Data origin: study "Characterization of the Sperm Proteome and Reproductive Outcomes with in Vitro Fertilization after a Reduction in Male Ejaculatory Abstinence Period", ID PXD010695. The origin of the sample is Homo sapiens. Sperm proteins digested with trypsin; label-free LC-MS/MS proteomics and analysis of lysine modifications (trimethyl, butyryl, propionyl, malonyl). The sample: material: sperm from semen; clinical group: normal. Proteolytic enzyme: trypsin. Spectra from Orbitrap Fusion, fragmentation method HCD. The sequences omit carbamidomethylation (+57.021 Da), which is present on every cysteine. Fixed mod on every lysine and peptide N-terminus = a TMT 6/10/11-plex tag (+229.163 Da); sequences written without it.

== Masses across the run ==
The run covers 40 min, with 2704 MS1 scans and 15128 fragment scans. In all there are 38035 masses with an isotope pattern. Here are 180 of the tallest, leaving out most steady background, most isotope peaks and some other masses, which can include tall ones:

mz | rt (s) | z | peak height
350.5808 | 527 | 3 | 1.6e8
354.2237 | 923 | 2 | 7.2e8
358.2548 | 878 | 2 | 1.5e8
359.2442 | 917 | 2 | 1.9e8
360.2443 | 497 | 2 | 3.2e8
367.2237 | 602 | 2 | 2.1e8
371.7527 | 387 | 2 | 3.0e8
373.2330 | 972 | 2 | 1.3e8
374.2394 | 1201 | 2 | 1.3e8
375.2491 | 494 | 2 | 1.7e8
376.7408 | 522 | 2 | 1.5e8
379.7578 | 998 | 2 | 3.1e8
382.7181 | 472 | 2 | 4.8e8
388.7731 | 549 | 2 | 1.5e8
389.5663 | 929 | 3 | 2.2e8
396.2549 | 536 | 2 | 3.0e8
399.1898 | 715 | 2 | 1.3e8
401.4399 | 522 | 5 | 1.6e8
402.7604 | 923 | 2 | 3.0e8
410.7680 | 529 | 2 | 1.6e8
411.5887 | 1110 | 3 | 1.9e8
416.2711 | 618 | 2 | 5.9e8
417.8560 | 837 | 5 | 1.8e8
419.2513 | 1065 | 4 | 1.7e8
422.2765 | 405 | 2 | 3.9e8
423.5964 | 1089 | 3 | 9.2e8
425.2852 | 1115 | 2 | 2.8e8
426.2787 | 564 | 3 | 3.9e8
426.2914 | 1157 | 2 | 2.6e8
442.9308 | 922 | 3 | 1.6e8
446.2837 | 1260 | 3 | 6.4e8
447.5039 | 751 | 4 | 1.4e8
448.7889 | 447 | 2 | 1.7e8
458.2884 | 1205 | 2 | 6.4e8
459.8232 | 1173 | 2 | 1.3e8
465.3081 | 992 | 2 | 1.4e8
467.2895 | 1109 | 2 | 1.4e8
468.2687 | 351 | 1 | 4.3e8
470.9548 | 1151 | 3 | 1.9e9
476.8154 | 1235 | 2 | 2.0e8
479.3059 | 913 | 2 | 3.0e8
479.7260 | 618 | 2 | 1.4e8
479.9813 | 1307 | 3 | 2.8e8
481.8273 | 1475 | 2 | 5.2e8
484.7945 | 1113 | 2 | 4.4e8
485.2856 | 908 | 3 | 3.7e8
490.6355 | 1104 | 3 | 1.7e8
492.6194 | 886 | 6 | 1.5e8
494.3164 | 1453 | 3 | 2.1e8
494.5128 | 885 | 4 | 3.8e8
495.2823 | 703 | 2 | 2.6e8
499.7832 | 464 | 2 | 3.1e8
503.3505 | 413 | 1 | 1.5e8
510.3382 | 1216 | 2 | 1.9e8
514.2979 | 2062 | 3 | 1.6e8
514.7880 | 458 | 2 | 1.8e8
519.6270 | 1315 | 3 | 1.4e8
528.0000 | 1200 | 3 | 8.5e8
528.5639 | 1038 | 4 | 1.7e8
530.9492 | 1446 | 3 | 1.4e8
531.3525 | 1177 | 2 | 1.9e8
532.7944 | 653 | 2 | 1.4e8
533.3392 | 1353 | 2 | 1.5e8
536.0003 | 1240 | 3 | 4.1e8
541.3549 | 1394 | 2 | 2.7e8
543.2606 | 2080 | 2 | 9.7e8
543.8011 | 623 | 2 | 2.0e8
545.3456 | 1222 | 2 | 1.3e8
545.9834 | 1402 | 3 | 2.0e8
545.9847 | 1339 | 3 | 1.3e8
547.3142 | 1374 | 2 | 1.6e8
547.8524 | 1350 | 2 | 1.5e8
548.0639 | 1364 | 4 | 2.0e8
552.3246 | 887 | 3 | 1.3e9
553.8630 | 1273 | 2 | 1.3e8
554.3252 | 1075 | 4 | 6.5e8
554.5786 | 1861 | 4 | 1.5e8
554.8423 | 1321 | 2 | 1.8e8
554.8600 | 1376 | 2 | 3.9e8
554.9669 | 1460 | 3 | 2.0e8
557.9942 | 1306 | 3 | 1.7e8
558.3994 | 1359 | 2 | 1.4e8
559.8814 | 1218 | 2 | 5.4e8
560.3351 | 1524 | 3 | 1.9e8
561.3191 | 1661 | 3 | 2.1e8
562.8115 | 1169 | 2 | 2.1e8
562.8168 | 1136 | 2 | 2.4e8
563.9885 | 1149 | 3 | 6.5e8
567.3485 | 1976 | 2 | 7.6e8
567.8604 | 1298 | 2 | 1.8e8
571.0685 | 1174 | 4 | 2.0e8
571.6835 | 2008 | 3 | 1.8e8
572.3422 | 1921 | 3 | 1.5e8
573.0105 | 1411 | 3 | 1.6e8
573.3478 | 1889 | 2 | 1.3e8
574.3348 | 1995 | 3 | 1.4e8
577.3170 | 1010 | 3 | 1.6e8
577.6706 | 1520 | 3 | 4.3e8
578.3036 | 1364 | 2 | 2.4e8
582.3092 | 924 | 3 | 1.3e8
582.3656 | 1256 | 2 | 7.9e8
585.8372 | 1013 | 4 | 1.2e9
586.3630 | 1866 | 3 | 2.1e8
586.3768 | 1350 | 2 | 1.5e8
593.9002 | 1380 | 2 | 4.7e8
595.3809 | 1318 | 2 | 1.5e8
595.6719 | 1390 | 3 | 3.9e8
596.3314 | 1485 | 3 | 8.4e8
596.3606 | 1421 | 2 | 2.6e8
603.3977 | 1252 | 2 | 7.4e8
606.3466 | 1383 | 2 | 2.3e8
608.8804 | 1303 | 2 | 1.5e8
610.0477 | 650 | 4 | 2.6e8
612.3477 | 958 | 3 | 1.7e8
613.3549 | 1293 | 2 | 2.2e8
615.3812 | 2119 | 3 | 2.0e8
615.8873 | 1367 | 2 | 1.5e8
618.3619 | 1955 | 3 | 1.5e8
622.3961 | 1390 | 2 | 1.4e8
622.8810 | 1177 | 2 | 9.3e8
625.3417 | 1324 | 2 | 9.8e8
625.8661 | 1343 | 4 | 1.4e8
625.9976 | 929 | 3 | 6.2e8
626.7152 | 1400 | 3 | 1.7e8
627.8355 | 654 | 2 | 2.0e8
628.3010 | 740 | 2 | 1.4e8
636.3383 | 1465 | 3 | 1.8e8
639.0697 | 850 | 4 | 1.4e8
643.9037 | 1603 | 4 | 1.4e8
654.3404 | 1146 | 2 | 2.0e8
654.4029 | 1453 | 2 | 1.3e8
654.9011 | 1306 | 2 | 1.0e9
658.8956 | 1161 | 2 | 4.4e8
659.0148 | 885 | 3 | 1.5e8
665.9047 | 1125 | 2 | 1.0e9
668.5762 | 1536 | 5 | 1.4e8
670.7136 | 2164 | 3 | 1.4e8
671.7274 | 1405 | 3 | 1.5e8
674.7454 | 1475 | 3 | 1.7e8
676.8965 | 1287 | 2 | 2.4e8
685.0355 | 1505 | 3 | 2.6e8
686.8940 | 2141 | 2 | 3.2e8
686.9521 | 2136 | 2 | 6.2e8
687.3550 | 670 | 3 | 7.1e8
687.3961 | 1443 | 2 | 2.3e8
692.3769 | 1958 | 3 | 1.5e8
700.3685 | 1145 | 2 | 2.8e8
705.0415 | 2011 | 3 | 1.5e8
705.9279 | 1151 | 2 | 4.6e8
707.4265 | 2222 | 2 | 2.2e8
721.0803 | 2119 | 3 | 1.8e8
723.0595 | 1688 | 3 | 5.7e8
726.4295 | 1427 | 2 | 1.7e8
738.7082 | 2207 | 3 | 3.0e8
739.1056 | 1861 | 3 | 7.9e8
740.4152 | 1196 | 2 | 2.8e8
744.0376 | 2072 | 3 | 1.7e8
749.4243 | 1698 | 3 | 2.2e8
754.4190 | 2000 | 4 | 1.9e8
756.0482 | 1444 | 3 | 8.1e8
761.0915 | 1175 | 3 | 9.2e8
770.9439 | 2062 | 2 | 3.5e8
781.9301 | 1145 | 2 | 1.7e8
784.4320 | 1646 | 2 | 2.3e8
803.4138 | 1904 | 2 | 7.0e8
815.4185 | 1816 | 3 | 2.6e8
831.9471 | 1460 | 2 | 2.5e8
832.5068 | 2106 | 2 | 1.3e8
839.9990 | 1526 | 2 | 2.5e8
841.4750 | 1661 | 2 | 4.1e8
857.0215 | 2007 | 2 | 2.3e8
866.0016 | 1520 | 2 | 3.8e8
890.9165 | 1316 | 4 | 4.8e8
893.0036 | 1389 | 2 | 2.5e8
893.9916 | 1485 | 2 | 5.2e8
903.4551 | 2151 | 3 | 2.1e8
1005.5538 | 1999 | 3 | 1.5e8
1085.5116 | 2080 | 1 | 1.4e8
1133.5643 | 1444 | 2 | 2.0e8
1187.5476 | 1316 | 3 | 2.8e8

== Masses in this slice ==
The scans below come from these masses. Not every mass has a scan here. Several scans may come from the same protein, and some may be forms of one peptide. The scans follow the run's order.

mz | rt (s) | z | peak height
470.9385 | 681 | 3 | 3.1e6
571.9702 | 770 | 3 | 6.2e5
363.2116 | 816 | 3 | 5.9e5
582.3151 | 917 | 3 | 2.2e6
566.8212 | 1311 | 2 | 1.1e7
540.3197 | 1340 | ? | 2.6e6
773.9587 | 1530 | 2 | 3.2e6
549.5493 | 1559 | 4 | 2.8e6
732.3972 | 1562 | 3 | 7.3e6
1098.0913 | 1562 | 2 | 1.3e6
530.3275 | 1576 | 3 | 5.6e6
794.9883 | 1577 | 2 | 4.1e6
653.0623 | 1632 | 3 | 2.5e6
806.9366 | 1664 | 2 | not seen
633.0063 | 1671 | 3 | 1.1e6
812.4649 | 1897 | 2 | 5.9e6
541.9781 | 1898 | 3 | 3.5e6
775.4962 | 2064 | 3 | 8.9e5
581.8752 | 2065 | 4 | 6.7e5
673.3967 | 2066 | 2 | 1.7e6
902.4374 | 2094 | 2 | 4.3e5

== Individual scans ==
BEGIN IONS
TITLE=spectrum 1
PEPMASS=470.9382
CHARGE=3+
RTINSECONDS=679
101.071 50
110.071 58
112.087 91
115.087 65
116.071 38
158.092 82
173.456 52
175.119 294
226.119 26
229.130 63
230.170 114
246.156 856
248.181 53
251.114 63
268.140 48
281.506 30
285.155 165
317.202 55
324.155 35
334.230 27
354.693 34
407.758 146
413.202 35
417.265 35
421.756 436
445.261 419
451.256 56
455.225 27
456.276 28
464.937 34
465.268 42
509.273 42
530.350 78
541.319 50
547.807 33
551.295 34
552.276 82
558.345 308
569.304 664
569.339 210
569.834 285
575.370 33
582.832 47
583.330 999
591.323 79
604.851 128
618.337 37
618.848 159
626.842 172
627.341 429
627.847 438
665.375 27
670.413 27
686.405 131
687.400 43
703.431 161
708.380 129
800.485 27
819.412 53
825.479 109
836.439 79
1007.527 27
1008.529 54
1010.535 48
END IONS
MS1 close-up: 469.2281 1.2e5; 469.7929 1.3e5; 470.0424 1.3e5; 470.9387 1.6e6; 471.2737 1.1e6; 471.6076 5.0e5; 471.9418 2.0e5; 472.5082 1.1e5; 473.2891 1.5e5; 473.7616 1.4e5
Candidate: SQLQRPPEAR (prob. 99%)
From: Ubiquitin carboxyl-terminal hydrolase 40 (USP40, Q9NVE5)
Annotation: b8++ (583.330), y2+ (246.156), y5+ (569.304), b5++ (421.756), b2+ (445.261), b3+ (558.345), y1+ (175.119), y5++ (285.155), b9++ (618.848), b4+ (686.405), y6-NH3+ (708.380), whole tag (230.170), b5-NH3+ (825.479), immonium R-NH3 (112.087), y5-NH3+ (552.276), y1-NH3+ (158.092), y7-NH3+ (836.439), a3+ (530.350), y2-NH3+ (229.130), b1+ (317.202), b3-NH3+ (541.319), immonium Q (101.071), p-NH3+++ (465.268), PPE internal (324.155), a2+ (417.265), y6-NH3++ (354.693), p-H2O+++ (464.937), y5-H2O+ (551.295), y9++ (547.807), y4-NH3+ (455.225)

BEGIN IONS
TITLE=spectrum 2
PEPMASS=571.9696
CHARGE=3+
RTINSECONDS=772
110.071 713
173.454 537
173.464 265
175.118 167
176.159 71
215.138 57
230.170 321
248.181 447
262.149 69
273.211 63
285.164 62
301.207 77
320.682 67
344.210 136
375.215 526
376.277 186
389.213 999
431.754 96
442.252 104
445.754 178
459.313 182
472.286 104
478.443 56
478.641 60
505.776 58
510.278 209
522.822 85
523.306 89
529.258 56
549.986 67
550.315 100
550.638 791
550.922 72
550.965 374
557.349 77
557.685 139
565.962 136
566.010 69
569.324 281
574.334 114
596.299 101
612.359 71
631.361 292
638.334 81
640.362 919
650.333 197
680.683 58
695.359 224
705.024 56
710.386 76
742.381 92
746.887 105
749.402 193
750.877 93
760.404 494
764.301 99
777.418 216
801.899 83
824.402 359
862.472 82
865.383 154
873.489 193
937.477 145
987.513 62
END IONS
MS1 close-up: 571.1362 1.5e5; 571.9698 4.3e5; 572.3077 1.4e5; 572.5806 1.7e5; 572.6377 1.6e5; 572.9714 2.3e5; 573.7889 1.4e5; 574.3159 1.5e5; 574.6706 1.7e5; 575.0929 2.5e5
Candidate: NPQAHIEGN(deam)M(ox)K (prob. 99%)
From: GDP-mannose 4,6 dehydratase (GMDS, O60547)
Annotation: b5++ (389.213), b4+ (640.362), p-CH4SO+++ (550.638), immonium H (110.071), b5-NH3+ (760.404), y5+ (824.402), whole tag (230.170), y4-CH4SO+ (631.361), b3+ (569.324), y4+ (695.359), b5+ (777.418), b7++ (510.278), b6-NH3+ (873.489), y1+ (376.277), y2-CH4SO+ (459.313), b6++ (445.754), y6+ (937.477), p-H2O+++ (565.962), b1+ (344.210), y3-CH4SO+ (574.334), b9++ (596.299), y2+ (523.306), y3+ (638.334), y7-NH3++ (529.258)

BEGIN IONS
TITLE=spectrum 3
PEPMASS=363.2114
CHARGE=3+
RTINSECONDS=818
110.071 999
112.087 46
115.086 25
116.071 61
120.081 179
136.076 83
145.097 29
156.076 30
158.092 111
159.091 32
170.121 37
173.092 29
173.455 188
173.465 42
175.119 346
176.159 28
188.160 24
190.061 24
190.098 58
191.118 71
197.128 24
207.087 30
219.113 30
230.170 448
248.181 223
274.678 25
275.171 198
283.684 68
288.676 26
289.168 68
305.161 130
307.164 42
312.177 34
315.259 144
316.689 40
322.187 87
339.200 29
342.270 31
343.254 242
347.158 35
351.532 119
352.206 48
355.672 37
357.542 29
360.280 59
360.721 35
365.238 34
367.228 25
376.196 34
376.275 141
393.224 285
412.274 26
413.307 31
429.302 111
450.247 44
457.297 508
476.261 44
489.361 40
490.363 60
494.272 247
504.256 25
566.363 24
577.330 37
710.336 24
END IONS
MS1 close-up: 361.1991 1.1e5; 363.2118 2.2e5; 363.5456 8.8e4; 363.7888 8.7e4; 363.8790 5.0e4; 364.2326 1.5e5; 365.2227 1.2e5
Candidate: INHTAFR (prob. 99%)
From: H(+)/Cl(-) exchange transporter 7 (CLCN7, P51798)
Annotation: immonium H (110.071), b2+ (457.297), whole tag (230.170), y1+ (175.119), y3+ (393.224), y4+ (494.272), b1+ (343.254), immonium F (120.081), a1+ (315.259), y2-NH3+ (305.161), y1-NH3+ (158.092), a2+ (429.302), y2+ (322.187), AF-CO internal (191.118), b3-NH3++ (289.168), immonium R-NH3 (112.087), y4-H2O+ (476.261), y5-H2O++ (307.164), b3-NH3+ (577.330), y3-NH3+ (376.196), AF internal (219.113), TA internal (173.092), b4-H2O++ (339.200), TA-CO internal (145.097), b3-H2O++ (288.676), a3+ (566.363)

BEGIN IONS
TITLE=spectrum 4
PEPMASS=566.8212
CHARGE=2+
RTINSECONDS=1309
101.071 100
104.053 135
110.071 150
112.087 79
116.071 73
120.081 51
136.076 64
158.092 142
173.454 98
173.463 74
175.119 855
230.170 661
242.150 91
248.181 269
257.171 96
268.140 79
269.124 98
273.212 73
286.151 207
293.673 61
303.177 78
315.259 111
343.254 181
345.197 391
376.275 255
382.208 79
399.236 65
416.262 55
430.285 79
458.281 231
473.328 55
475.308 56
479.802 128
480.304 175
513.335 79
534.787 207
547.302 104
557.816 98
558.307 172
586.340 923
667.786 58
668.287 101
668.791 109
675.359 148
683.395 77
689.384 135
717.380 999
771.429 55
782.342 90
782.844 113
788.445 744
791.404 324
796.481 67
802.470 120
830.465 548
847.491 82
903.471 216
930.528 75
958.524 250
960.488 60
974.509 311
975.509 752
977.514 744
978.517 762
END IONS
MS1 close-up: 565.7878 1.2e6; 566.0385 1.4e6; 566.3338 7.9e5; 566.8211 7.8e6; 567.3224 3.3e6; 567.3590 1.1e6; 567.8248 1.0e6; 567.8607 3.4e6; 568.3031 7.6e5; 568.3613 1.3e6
Candidate: DLQMLQR (prob. 99%)
From: Coiled-coil domain-containing protein 81 (CCDC81, Q6ZN84)
Annotation: b4+ (717.380), b3+ (586.340), y1+ (175.119), y6+ (788.445), whole tag (230.170), b5+ (830.465), b1+ (345.197), b6+ (958.524), b2+ (458.281), y2-NH3+ (286.151), p-NH3++ (558.307), y5+ (675.359), y1-NH3+ (158.092), immonium M (104.053), a4+ (689.384), a5+ (802.470), y4+ (547.302), immonium Q (101.071), p-H2O++ (557.816), LQ internal (242.150), immonium R-NH3 (112.087), a2+ (430.285), y2+ (303.177), a6+ (930.528), y3-NH3+ (399.236), y3+ (416.262)

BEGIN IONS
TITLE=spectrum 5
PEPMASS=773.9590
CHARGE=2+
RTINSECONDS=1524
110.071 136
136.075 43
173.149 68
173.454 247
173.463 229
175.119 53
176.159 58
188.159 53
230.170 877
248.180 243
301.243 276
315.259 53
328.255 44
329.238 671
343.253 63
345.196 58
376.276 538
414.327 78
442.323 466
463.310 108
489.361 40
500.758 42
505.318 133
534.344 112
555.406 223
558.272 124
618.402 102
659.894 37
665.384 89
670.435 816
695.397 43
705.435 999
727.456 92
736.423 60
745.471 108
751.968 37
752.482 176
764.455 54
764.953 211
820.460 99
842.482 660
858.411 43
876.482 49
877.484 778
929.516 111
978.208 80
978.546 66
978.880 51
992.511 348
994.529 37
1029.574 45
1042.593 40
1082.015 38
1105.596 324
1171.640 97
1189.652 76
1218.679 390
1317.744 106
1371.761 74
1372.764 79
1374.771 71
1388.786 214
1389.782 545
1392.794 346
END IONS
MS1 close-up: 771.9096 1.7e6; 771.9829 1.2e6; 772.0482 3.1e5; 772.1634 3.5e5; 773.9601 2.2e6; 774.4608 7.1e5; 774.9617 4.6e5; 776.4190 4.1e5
Candidate: VILDGN(deam)SLEK (prob. 99%)
From: Prostaglandin reductase 2 (PTGR2, Q8N8N7)
Annotation: y4+ (705.435), whole tag (230.170), b4+ (670.435), y6+ (877.484), b1+ (329.238), b6+ (842.482), y1+ (376.276), b2+ (442.323), y9+ (1218.679), y7+ (992.511), y8+ (1105.596), a1+ (301.243), b3+ (555.406), p-H2O++ (764.953), y2+ (505.318), b7+ (929.516), y3+ (618.402), y5+ (820.460), b9+ (1171.640), b5+ (727.456), a2+ (414.327), b8+ (1042.593)

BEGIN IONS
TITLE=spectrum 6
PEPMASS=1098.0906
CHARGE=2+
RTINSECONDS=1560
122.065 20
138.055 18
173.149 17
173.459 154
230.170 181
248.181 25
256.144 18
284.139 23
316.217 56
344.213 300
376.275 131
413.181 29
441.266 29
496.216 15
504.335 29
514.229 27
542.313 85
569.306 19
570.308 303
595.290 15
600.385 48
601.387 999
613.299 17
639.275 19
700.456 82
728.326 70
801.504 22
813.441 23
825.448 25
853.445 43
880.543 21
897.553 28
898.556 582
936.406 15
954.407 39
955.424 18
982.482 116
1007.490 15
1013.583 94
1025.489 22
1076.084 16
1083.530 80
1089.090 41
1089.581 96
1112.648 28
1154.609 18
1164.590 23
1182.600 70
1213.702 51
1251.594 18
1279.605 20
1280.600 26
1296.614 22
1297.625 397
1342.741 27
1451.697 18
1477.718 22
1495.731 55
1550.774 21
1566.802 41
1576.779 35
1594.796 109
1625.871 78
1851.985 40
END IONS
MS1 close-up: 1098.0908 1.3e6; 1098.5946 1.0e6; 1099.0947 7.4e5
Candidate: NPEPWETVDPTVPQK (prob. 99%)
From: Normal mucosa of esophagus-specific gene 1 protein (NMES1, Q9C002)
Annotation: y3+ (601.387), y6+ (898.556), b9+ (1297.625), b3+ (570.308), b1+ (344.213), whole tag (230.170), y1+ (376.275), b6+ (982.482), b12+ (1594.796), p-NH3++ (1089.581), y7+ (1013.583), a3+ (542.313), y4+ (700.456), b7+ (1083.530), y12+ (1625.871), PWETVD internal (728.326), b8+ (1182.600), a1+ (316.217), b11+ (1495.731), y9+ (1213.702), b5+ (853.445), a12+ (1566.802), p-H2O++ (1089.090), y14+ (1851.985), b12-H2O+ (1576.779), EPW internal (413.181), b2+ (441.266), y2+ (504.335), y8+ (1112.648), PWET internal (514.229), y10+ (1342.741), b9-NH3+ (1280.600), a5+ (825.448), b8-H2O+ (1164.590), PW internal (284.139), y12++ (813.441), b11-H2O+ (1477.718), y5+ (801.504), y6-H2O+ (880.543), b9-H2O+ (1279.605), PEPWE internal (639.275), PW-CO internal (256.144), a8+ (1154.609), PWETV internal (613.299)

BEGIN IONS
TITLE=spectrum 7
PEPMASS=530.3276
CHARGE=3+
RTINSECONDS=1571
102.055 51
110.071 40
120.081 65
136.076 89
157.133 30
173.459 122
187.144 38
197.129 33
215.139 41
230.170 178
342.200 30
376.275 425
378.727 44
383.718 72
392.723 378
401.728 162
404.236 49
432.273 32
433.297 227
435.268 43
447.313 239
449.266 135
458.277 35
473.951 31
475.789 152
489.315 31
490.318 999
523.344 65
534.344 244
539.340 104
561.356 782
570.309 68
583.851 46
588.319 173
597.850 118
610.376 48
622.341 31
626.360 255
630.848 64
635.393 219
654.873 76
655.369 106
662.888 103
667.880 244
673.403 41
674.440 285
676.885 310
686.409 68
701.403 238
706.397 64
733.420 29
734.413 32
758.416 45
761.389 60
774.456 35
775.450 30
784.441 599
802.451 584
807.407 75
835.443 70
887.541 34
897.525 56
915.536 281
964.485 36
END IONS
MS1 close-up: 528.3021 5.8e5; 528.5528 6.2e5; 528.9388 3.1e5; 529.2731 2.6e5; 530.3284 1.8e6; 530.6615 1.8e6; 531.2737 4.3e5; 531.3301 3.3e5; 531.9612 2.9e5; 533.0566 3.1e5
Candidate: SSPSLTILAGGK (prob. 99%)
From: Delta-1-pyrroline-5-carboxylate dehydrogenase, mitochondrial (ALDH4A1, P30038)
Annotation: y3+ (490.318), y4+ (561.356), b6-H2O+ (784.441), b6+ (802.451), y1+ (376.275), y5+ (674.440), b7+ (915.536), b5+ (701.403), y2+ (433.297), whole tag (230.170), b4+ (588.319), b4-H2O+ (570.309), b7-H2O+ (897.525), b2+ (404.236), LT internal (215.139), LT-CO internal (187.144), a6+ (774.456), a7+ (887.541), LT-H2O internal (197.129)

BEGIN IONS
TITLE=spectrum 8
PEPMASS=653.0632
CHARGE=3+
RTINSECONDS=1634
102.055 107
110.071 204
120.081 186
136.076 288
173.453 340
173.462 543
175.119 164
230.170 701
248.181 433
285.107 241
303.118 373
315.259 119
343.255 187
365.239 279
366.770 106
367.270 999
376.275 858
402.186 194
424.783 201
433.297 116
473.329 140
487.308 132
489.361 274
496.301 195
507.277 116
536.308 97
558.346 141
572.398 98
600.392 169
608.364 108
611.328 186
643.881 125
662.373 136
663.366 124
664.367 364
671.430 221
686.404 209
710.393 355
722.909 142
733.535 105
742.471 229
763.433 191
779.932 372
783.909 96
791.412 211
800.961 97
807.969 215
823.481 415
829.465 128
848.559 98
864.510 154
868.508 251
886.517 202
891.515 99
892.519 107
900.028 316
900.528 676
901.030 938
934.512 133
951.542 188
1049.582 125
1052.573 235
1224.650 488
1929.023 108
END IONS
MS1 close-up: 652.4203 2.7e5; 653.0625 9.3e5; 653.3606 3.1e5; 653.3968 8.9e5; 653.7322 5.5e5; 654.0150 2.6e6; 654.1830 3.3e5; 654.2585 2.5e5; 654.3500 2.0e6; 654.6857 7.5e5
Candidate: LGSIAAYGFN(deam)KK (prob. 99%)
From: Cytosolic 5'-nucleotidase 1B (NT5C1B, Q96P26)
Annotation: y2++ (367.270), y1+ (376.275), whole tag (230.170), b10+ (1224.650), immonium Y (136.076), b6+ (742.471), b5+ (671.430), y11++ (807.969), y3++ (424.783), b1+ (343.255), immonium F (120.081), b4+ (600.392), b3+ (487.308), y7++ (643.881), a1+ (315.259), y6++ (608.364), y2+ (733.535), a4+ (572.398), y3+ (848.559)

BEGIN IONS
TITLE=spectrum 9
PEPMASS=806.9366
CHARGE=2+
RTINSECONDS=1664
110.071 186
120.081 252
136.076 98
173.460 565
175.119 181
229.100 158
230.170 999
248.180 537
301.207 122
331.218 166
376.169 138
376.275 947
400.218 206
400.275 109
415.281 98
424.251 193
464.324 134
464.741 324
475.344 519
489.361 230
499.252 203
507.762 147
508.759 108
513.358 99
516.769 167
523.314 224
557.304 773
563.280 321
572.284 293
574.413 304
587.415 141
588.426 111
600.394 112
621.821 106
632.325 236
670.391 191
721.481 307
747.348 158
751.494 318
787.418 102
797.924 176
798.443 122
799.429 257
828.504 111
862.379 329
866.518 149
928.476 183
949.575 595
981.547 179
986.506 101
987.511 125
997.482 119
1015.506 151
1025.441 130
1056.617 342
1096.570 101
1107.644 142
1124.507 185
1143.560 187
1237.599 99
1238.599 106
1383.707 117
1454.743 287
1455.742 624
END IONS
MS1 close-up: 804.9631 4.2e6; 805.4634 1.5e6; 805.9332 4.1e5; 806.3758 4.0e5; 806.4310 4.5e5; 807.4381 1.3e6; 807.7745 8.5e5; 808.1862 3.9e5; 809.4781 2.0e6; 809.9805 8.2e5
Candidate: TWDDDYVLK (prob. 99%)
From: E3 ubiquitin-protein ligase HECTD1 (HECTD1, Q9ULT8)
Annotation: whole tag (230.170), y1+ (376.275), b5+ (862.379), y4+ (751.494), b3+ (632.325), y2+ (489.361), b7+ (1124.507), y6+ (981.547), p-H2O++ (797.924), b1+ (331.218), b4+ (747.348), y5+ (866.518), b6+ (1025.441), y3+ (588.426), b8+ isotope (1238.599), y7+ (1096.570), b8+ (1237.599), immonium Y (136.076)
Apparently also in the isolation window: GHVFEESQVAGTPMFVVK, charge 3, m/z 807.44; its peaks: b2+ (424.251), y2+ (475.344), y3+ (574.413), b4+ (670.391), y4+ (721.481), b5+ (799.429), b6+ (928.476), y6+ (949.575), b7+ (1015.506), y8+ (1107.644), b8+ (1143.560)

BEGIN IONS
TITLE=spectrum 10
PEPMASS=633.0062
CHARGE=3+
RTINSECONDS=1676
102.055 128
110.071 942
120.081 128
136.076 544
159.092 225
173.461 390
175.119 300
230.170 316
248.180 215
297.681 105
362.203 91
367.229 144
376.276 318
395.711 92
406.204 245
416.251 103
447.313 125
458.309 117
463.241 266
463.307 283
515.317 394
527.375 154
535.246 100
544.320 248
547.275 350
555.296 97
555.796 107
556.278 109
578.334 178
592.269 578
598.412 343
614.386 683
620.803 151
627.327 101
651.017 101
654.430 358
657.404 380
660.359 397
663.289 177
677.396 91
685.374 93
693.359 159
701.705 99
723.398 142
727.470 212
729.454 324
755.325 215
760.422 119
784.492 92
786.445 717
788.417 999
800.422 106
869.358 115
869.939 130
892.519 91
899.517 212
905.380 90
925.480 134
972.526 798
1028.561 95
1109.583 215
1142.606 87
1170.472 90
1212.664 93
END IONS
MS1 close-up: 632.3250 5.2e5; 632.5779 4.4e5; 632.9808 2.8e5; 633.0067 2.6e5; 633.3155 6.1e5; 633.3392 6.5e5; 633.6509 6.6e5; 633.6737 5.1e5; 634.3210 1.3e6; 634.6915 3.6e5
Candidate: EGMLQHWELGQALR (prob. 99%)
From: Lysosomal acid phosphatase (ACP2, P11117)
Annotation: b5+ (788.417), immonium H (110.071), y8+ (972.526), y7+ (786.445), b4+ (660.359), y6+ (657.404), b3+ (547.275), whole tag (230.170), y1+ (175.119), b6++ (463.241), y5+ (544.320), immonium W (159.092), y9+ (1109.583), b8++ (620.803), b6+ (925.480), immonium E (102.055), a5+ (760.422), b7++ (556.278), y9++ isotope (555.796), p-NH3+++ (627.327), y9++ (555.296)
Apparently also in the isolation window: WVVIGDENYGEGSSR, charge 3, m/z 632.98; its peaks: y4+ (406.204), b2+ (515.317), y5+ (535.246), y6+ (592.269), b3+ (614.386), b4+ (727.470), b5+ (784.492), b6+ (899.517), b7+ (1028.561), b8+ (1142.606), y11+ (1170.472)

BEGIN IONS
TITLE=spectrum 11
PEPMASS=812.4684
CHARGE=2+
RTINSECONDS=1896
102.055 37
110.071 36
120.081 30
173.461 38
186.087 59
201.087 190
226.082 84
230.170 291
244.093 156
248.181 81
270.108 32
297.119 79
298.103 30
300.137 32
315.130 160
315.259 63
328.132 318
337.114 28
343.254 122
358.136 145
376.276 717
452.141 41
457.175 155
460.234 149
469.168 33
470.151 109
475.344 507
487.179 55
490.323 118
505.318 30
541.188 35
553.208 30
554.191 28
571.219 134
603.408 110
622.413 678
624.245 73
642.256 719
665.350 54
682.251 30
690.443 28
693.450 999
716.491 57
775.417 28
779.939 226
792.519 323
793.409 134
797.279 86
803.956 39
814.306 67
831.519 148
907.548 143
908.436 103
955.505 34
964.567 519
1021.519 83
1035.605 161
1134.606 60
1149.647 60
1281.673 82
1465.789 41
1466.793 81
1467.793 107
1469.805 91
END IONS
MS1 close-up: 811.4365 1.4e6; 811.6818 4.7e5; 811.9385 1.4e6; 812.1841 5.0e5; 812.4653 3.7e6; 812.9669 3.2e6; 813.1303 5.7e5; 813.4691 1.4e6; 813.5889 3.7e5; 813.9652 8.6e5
Candidate: LFLLDQCEK (prob. 90%)
From: Coiled-coil domain-containing protein 81 (CCDC81, Q6ZN84)
Annotation: y1+ (376.276), whole tag (230.170), b5+ (831.519), y4+ (793.409), b1+ (343.254), b2+ (490.323), b3+ (603.408), y5+ (908.436), y6+ (1021.519), y8+ (1281.673), a1+ (315.259), y7+ (1134.606), b4+ (716.491), y3+ (665.350), p-NH3++ (803.956), immonium E (102.055), y2+ (505.318), immonium F (120.081)

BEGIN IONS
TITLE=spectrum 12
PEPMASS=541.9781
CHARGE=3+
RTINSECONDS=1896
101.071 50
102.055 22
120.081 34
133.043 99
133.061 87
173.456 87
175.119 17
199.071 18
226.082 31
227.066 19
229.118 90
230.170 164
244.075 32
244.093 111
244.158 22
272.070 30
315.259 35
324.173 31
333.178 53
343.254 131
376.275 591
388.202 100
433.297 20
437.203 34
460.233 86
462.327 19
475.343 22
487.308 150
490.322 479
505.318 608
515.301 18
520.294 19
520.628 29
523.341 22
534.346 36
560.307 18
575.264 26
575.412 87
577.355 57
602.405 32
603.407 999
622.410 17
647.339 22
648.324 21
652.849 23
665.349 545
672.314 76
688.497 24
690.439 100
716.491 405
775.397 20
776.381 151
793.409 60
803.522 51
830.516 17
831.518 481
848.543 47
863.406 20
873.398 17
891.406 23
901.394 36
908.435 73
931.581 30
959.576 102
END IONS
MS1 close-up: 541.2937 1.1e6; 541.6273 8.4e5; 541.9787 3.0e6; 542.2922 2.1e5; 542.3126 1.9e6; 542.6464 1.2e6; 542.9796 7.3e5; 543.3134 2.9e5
The same neutral mass as scan 11, at another charge and at about the same time. The peaks in common include scan 11's b3+, b4+, b5+, y1+, y2+, y3+, y4+ and y5+.
Candidate: LFLLDQCEK (prob. 99%)
From: Coiled-coil domain-containing protein 81 (CCDC81, Q6ZN84)
Annotation: b3+ (603.407), y2+ (505.318), y1+ (376.275), y3+ (665.349), b5+ (831.518), b2+ (490.322), b4+ (716.491), whole tag (230.170), y4-NH3+ (776.381), y2-H2O+ (487.308), b1+ (343.254), DQ internal (244.093), b6+ (959.576), y4-H2O++ (388.202), immonium C(cam) (133.043), LD internal (229.118), a3+ (575.412), y5+ (908.435), y4+ (793.409), y3++ (333.178), a5+ (803.522), immonium Q (101.071), a1+ (315.259), immonium F (120.081), y3-H2O++ (324.173), a6+ (931.581), a4+ (688.497), y5-NH3+ (891.406), y2-H2O++ (244.158), y3-H2O+ (647.339), immonium E (102.055), y3-NH3+ (648.324), y4-H2O+ (775.397), a2+ (462.327)

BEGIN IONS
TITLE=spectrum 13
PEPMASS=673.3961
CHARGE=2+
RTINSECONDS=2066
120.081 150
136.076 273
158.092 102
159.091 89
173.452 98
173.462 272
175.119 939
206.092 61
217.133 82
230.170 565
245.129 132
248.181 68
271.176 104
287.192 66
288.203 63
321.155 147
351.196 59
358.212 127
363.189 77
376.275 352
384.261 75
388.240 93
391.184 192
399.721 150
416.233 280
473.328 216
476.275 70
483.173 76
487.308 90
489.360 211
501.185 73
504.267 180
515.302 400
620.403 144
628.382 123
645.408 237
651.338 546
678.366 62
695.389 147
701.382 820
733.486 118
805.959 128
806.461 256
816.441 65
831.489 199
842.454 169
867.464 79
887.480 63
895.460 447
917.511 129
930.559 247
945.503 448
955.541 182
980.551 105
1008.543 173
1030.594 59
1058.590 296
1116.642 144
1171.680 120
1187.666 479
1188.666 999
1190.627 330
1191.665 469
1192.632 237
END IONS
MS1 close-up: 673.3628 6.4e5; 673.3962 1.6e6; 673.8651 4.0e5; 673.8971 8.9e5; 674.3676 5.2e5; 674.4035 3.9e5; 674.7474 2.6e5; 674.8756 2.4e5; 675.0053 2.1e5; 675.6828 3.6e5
Candidate: GEVWPFLLR (prob. 99%)
From: TBC1 domain family member 16 (TBC1D16, Q8TBP0)
Annotation: y1+ (175.119), b4+ (701.382), whole tag (230.170), b6+ (945.503), b3+ (515.302), b7+ (1058.590), b2+ (416.233), y7+ (930.559), y5+ (645.408), y6+ (831.489), immonium F (120.081), a6+ (917.511), PFL internal (358.212), y5-NH3+ (628.382), b8+ (1171.680), y2-NH3+ (271.176), y1-NH3+ (158.092), a2+ (388.240), a3+ (487.308), immonium W (159.091), y3-NH3+ (384.261), b1+ (287.192), y2+ (288.203), a7+ (1030.594)

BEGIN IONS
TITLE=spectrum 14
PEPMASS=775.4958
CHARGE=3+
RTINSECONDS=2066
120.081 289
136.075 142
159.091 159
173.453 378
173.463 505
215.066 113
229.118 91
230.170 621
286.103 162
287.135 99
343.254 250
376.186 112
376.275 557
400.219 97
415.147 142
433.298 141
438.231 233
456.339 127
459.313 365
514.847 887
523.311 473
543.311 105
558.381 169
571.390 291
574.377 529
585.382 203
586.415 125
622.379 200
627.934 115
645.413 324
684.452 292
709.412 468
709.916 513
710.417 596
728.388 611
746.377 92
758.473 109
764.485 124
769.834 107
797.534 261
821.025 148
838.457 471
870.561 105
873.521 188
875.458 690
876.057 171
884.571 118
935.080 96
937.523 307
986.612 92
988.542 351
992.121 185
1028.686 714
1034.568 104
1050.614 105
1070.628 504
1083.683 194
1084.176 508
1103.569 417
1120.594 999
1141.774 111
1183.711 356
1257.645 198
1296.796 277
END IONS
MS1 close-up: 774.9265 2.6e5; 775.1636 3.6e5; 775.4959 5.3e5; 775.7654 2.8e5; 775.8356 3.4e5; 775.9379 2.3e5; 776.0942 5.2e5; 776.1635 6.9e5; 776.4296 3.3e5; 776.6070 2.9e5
Candidate: LLEVLSGEILPKPTK (prob. 99%)
From: Spectrin beta chain, non-erythrocytic 2 (SPTBN2, O15020)
Annotation: y5++ (514.847), y5+ (1028.686), whole tag (230.170), y1+ (376.275), y3+ (574.377), b8+ (1070.628), y2-H2O+ (459.313), b9+ (1183.711), b4+ (684.452), y6++ (571.390), b10+ (1296.796), b5+ (797.534), b1+ (343.254), b3+ (585.382), b12++ (876.057), y11++ (821.025), b2+ (456.339), y10++ (764.485), b6+ (884.571), y7++ (627.934), y6+ (1141.774), p-NH3+++ (769.834), y12++ (870.561), y13++ (935.080)

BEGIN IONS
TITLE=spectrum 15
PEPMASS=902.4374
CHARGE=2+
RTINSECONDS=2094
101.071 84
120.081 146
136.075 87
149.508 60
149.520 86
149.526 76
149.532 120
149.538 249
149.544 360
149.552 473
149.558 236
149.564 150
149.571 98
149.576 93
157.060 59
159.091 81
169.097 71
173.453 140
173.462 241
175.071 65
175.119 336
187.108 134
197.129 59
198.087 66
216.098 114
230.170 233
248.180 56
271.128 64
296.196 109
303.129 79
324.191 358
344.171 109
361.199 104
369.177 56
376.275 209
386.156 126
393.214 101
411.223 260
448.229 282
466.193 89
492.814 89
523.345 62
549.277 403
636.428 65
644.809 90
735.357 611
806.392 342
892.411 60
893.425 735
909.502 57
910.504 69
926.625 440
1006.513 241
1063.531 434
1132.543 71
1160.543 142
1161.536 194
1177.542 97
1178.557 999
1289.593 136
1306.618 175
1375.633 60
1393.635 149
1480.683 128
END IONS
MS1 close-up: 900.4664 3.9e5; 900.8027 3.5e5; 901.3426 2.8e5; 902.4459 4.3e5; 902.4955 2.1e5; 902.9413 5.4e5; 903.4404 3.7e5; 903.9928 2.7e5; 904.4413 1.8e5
Candidate: no reliable match

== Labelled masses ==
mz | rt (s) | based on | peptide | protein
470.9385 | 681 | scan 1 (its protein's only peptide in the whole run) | SQLQRPPEAR | USP40 (rests on one peptide)
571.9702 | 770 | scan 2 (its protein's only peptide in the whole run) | NPQAHIEGN(deam)M(ox)K | GMDS (rests on one peptide)
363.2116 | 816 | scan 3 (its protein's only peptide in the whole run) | INHTAFR | CLCN7 (rests on one peptide)
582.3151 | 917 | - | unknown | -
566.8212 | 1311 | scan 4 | DLQMLQR | CCDC81
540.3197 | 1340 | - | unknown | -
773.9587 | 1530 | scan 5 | VILDGN(deam)SLEK | PTGR2
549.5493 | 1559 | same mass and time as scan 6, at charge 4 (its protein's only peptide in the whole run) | NPEPWETVDPTVPQK | NMES1 (rests on one peptide)
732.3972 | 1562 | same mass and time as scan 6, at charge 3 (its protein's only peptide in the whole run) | NPEPWETVDPTVPQK | NMES1 (rests on one peptide)
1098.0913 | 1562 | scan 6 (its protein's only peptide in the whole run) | NPEPWETVDPTVPQK | NMES1 (rests on one peptide)
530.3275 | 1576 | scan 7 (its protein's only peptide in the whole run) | SSPSLTILAGGK | ALDH4A1 (rests on one peptide)
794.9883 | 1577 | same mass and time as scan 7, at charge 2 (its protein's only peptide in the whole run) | SSPSLTILAGGK | ALDH4A1 (rests on one peptide)
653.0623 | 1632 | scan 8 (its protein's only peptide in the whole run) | LGSIAAYGFN(deam)KK | NT5C1B (rests on one peptide)
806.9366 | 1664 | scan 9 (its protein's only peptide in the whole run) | TWDDDYVLK | HECTD1 (rests on one peptide)
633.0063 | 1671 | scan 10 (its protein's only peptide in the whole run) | EGMLQHWELGQALR | ACP2 (rests on one peptide)
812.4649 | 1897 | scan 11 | LFLLDQCEK | CCDC81
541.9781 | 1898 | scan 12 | LFLLDQCEK | CCDC81
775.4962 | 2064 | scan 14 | LLEVLSGEILPKPTK | SPTBN2
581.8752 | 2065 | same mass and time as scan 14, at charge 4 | LLEVLSGEILPKPTK | SPTBN2
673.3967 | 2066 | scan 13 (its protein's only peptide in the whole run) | GEVWPFLLR | TBC1D16 (rests on one peptide)
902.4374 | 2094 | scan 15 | unknown | -

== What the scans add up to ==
- Scans 4, 11 and 12: 2 peptides of Coiled-coil domain-containing protein 81 (CCDC81, Q6ZN84). These scans cover residues 554-560 and 611-619 of its 652 residues.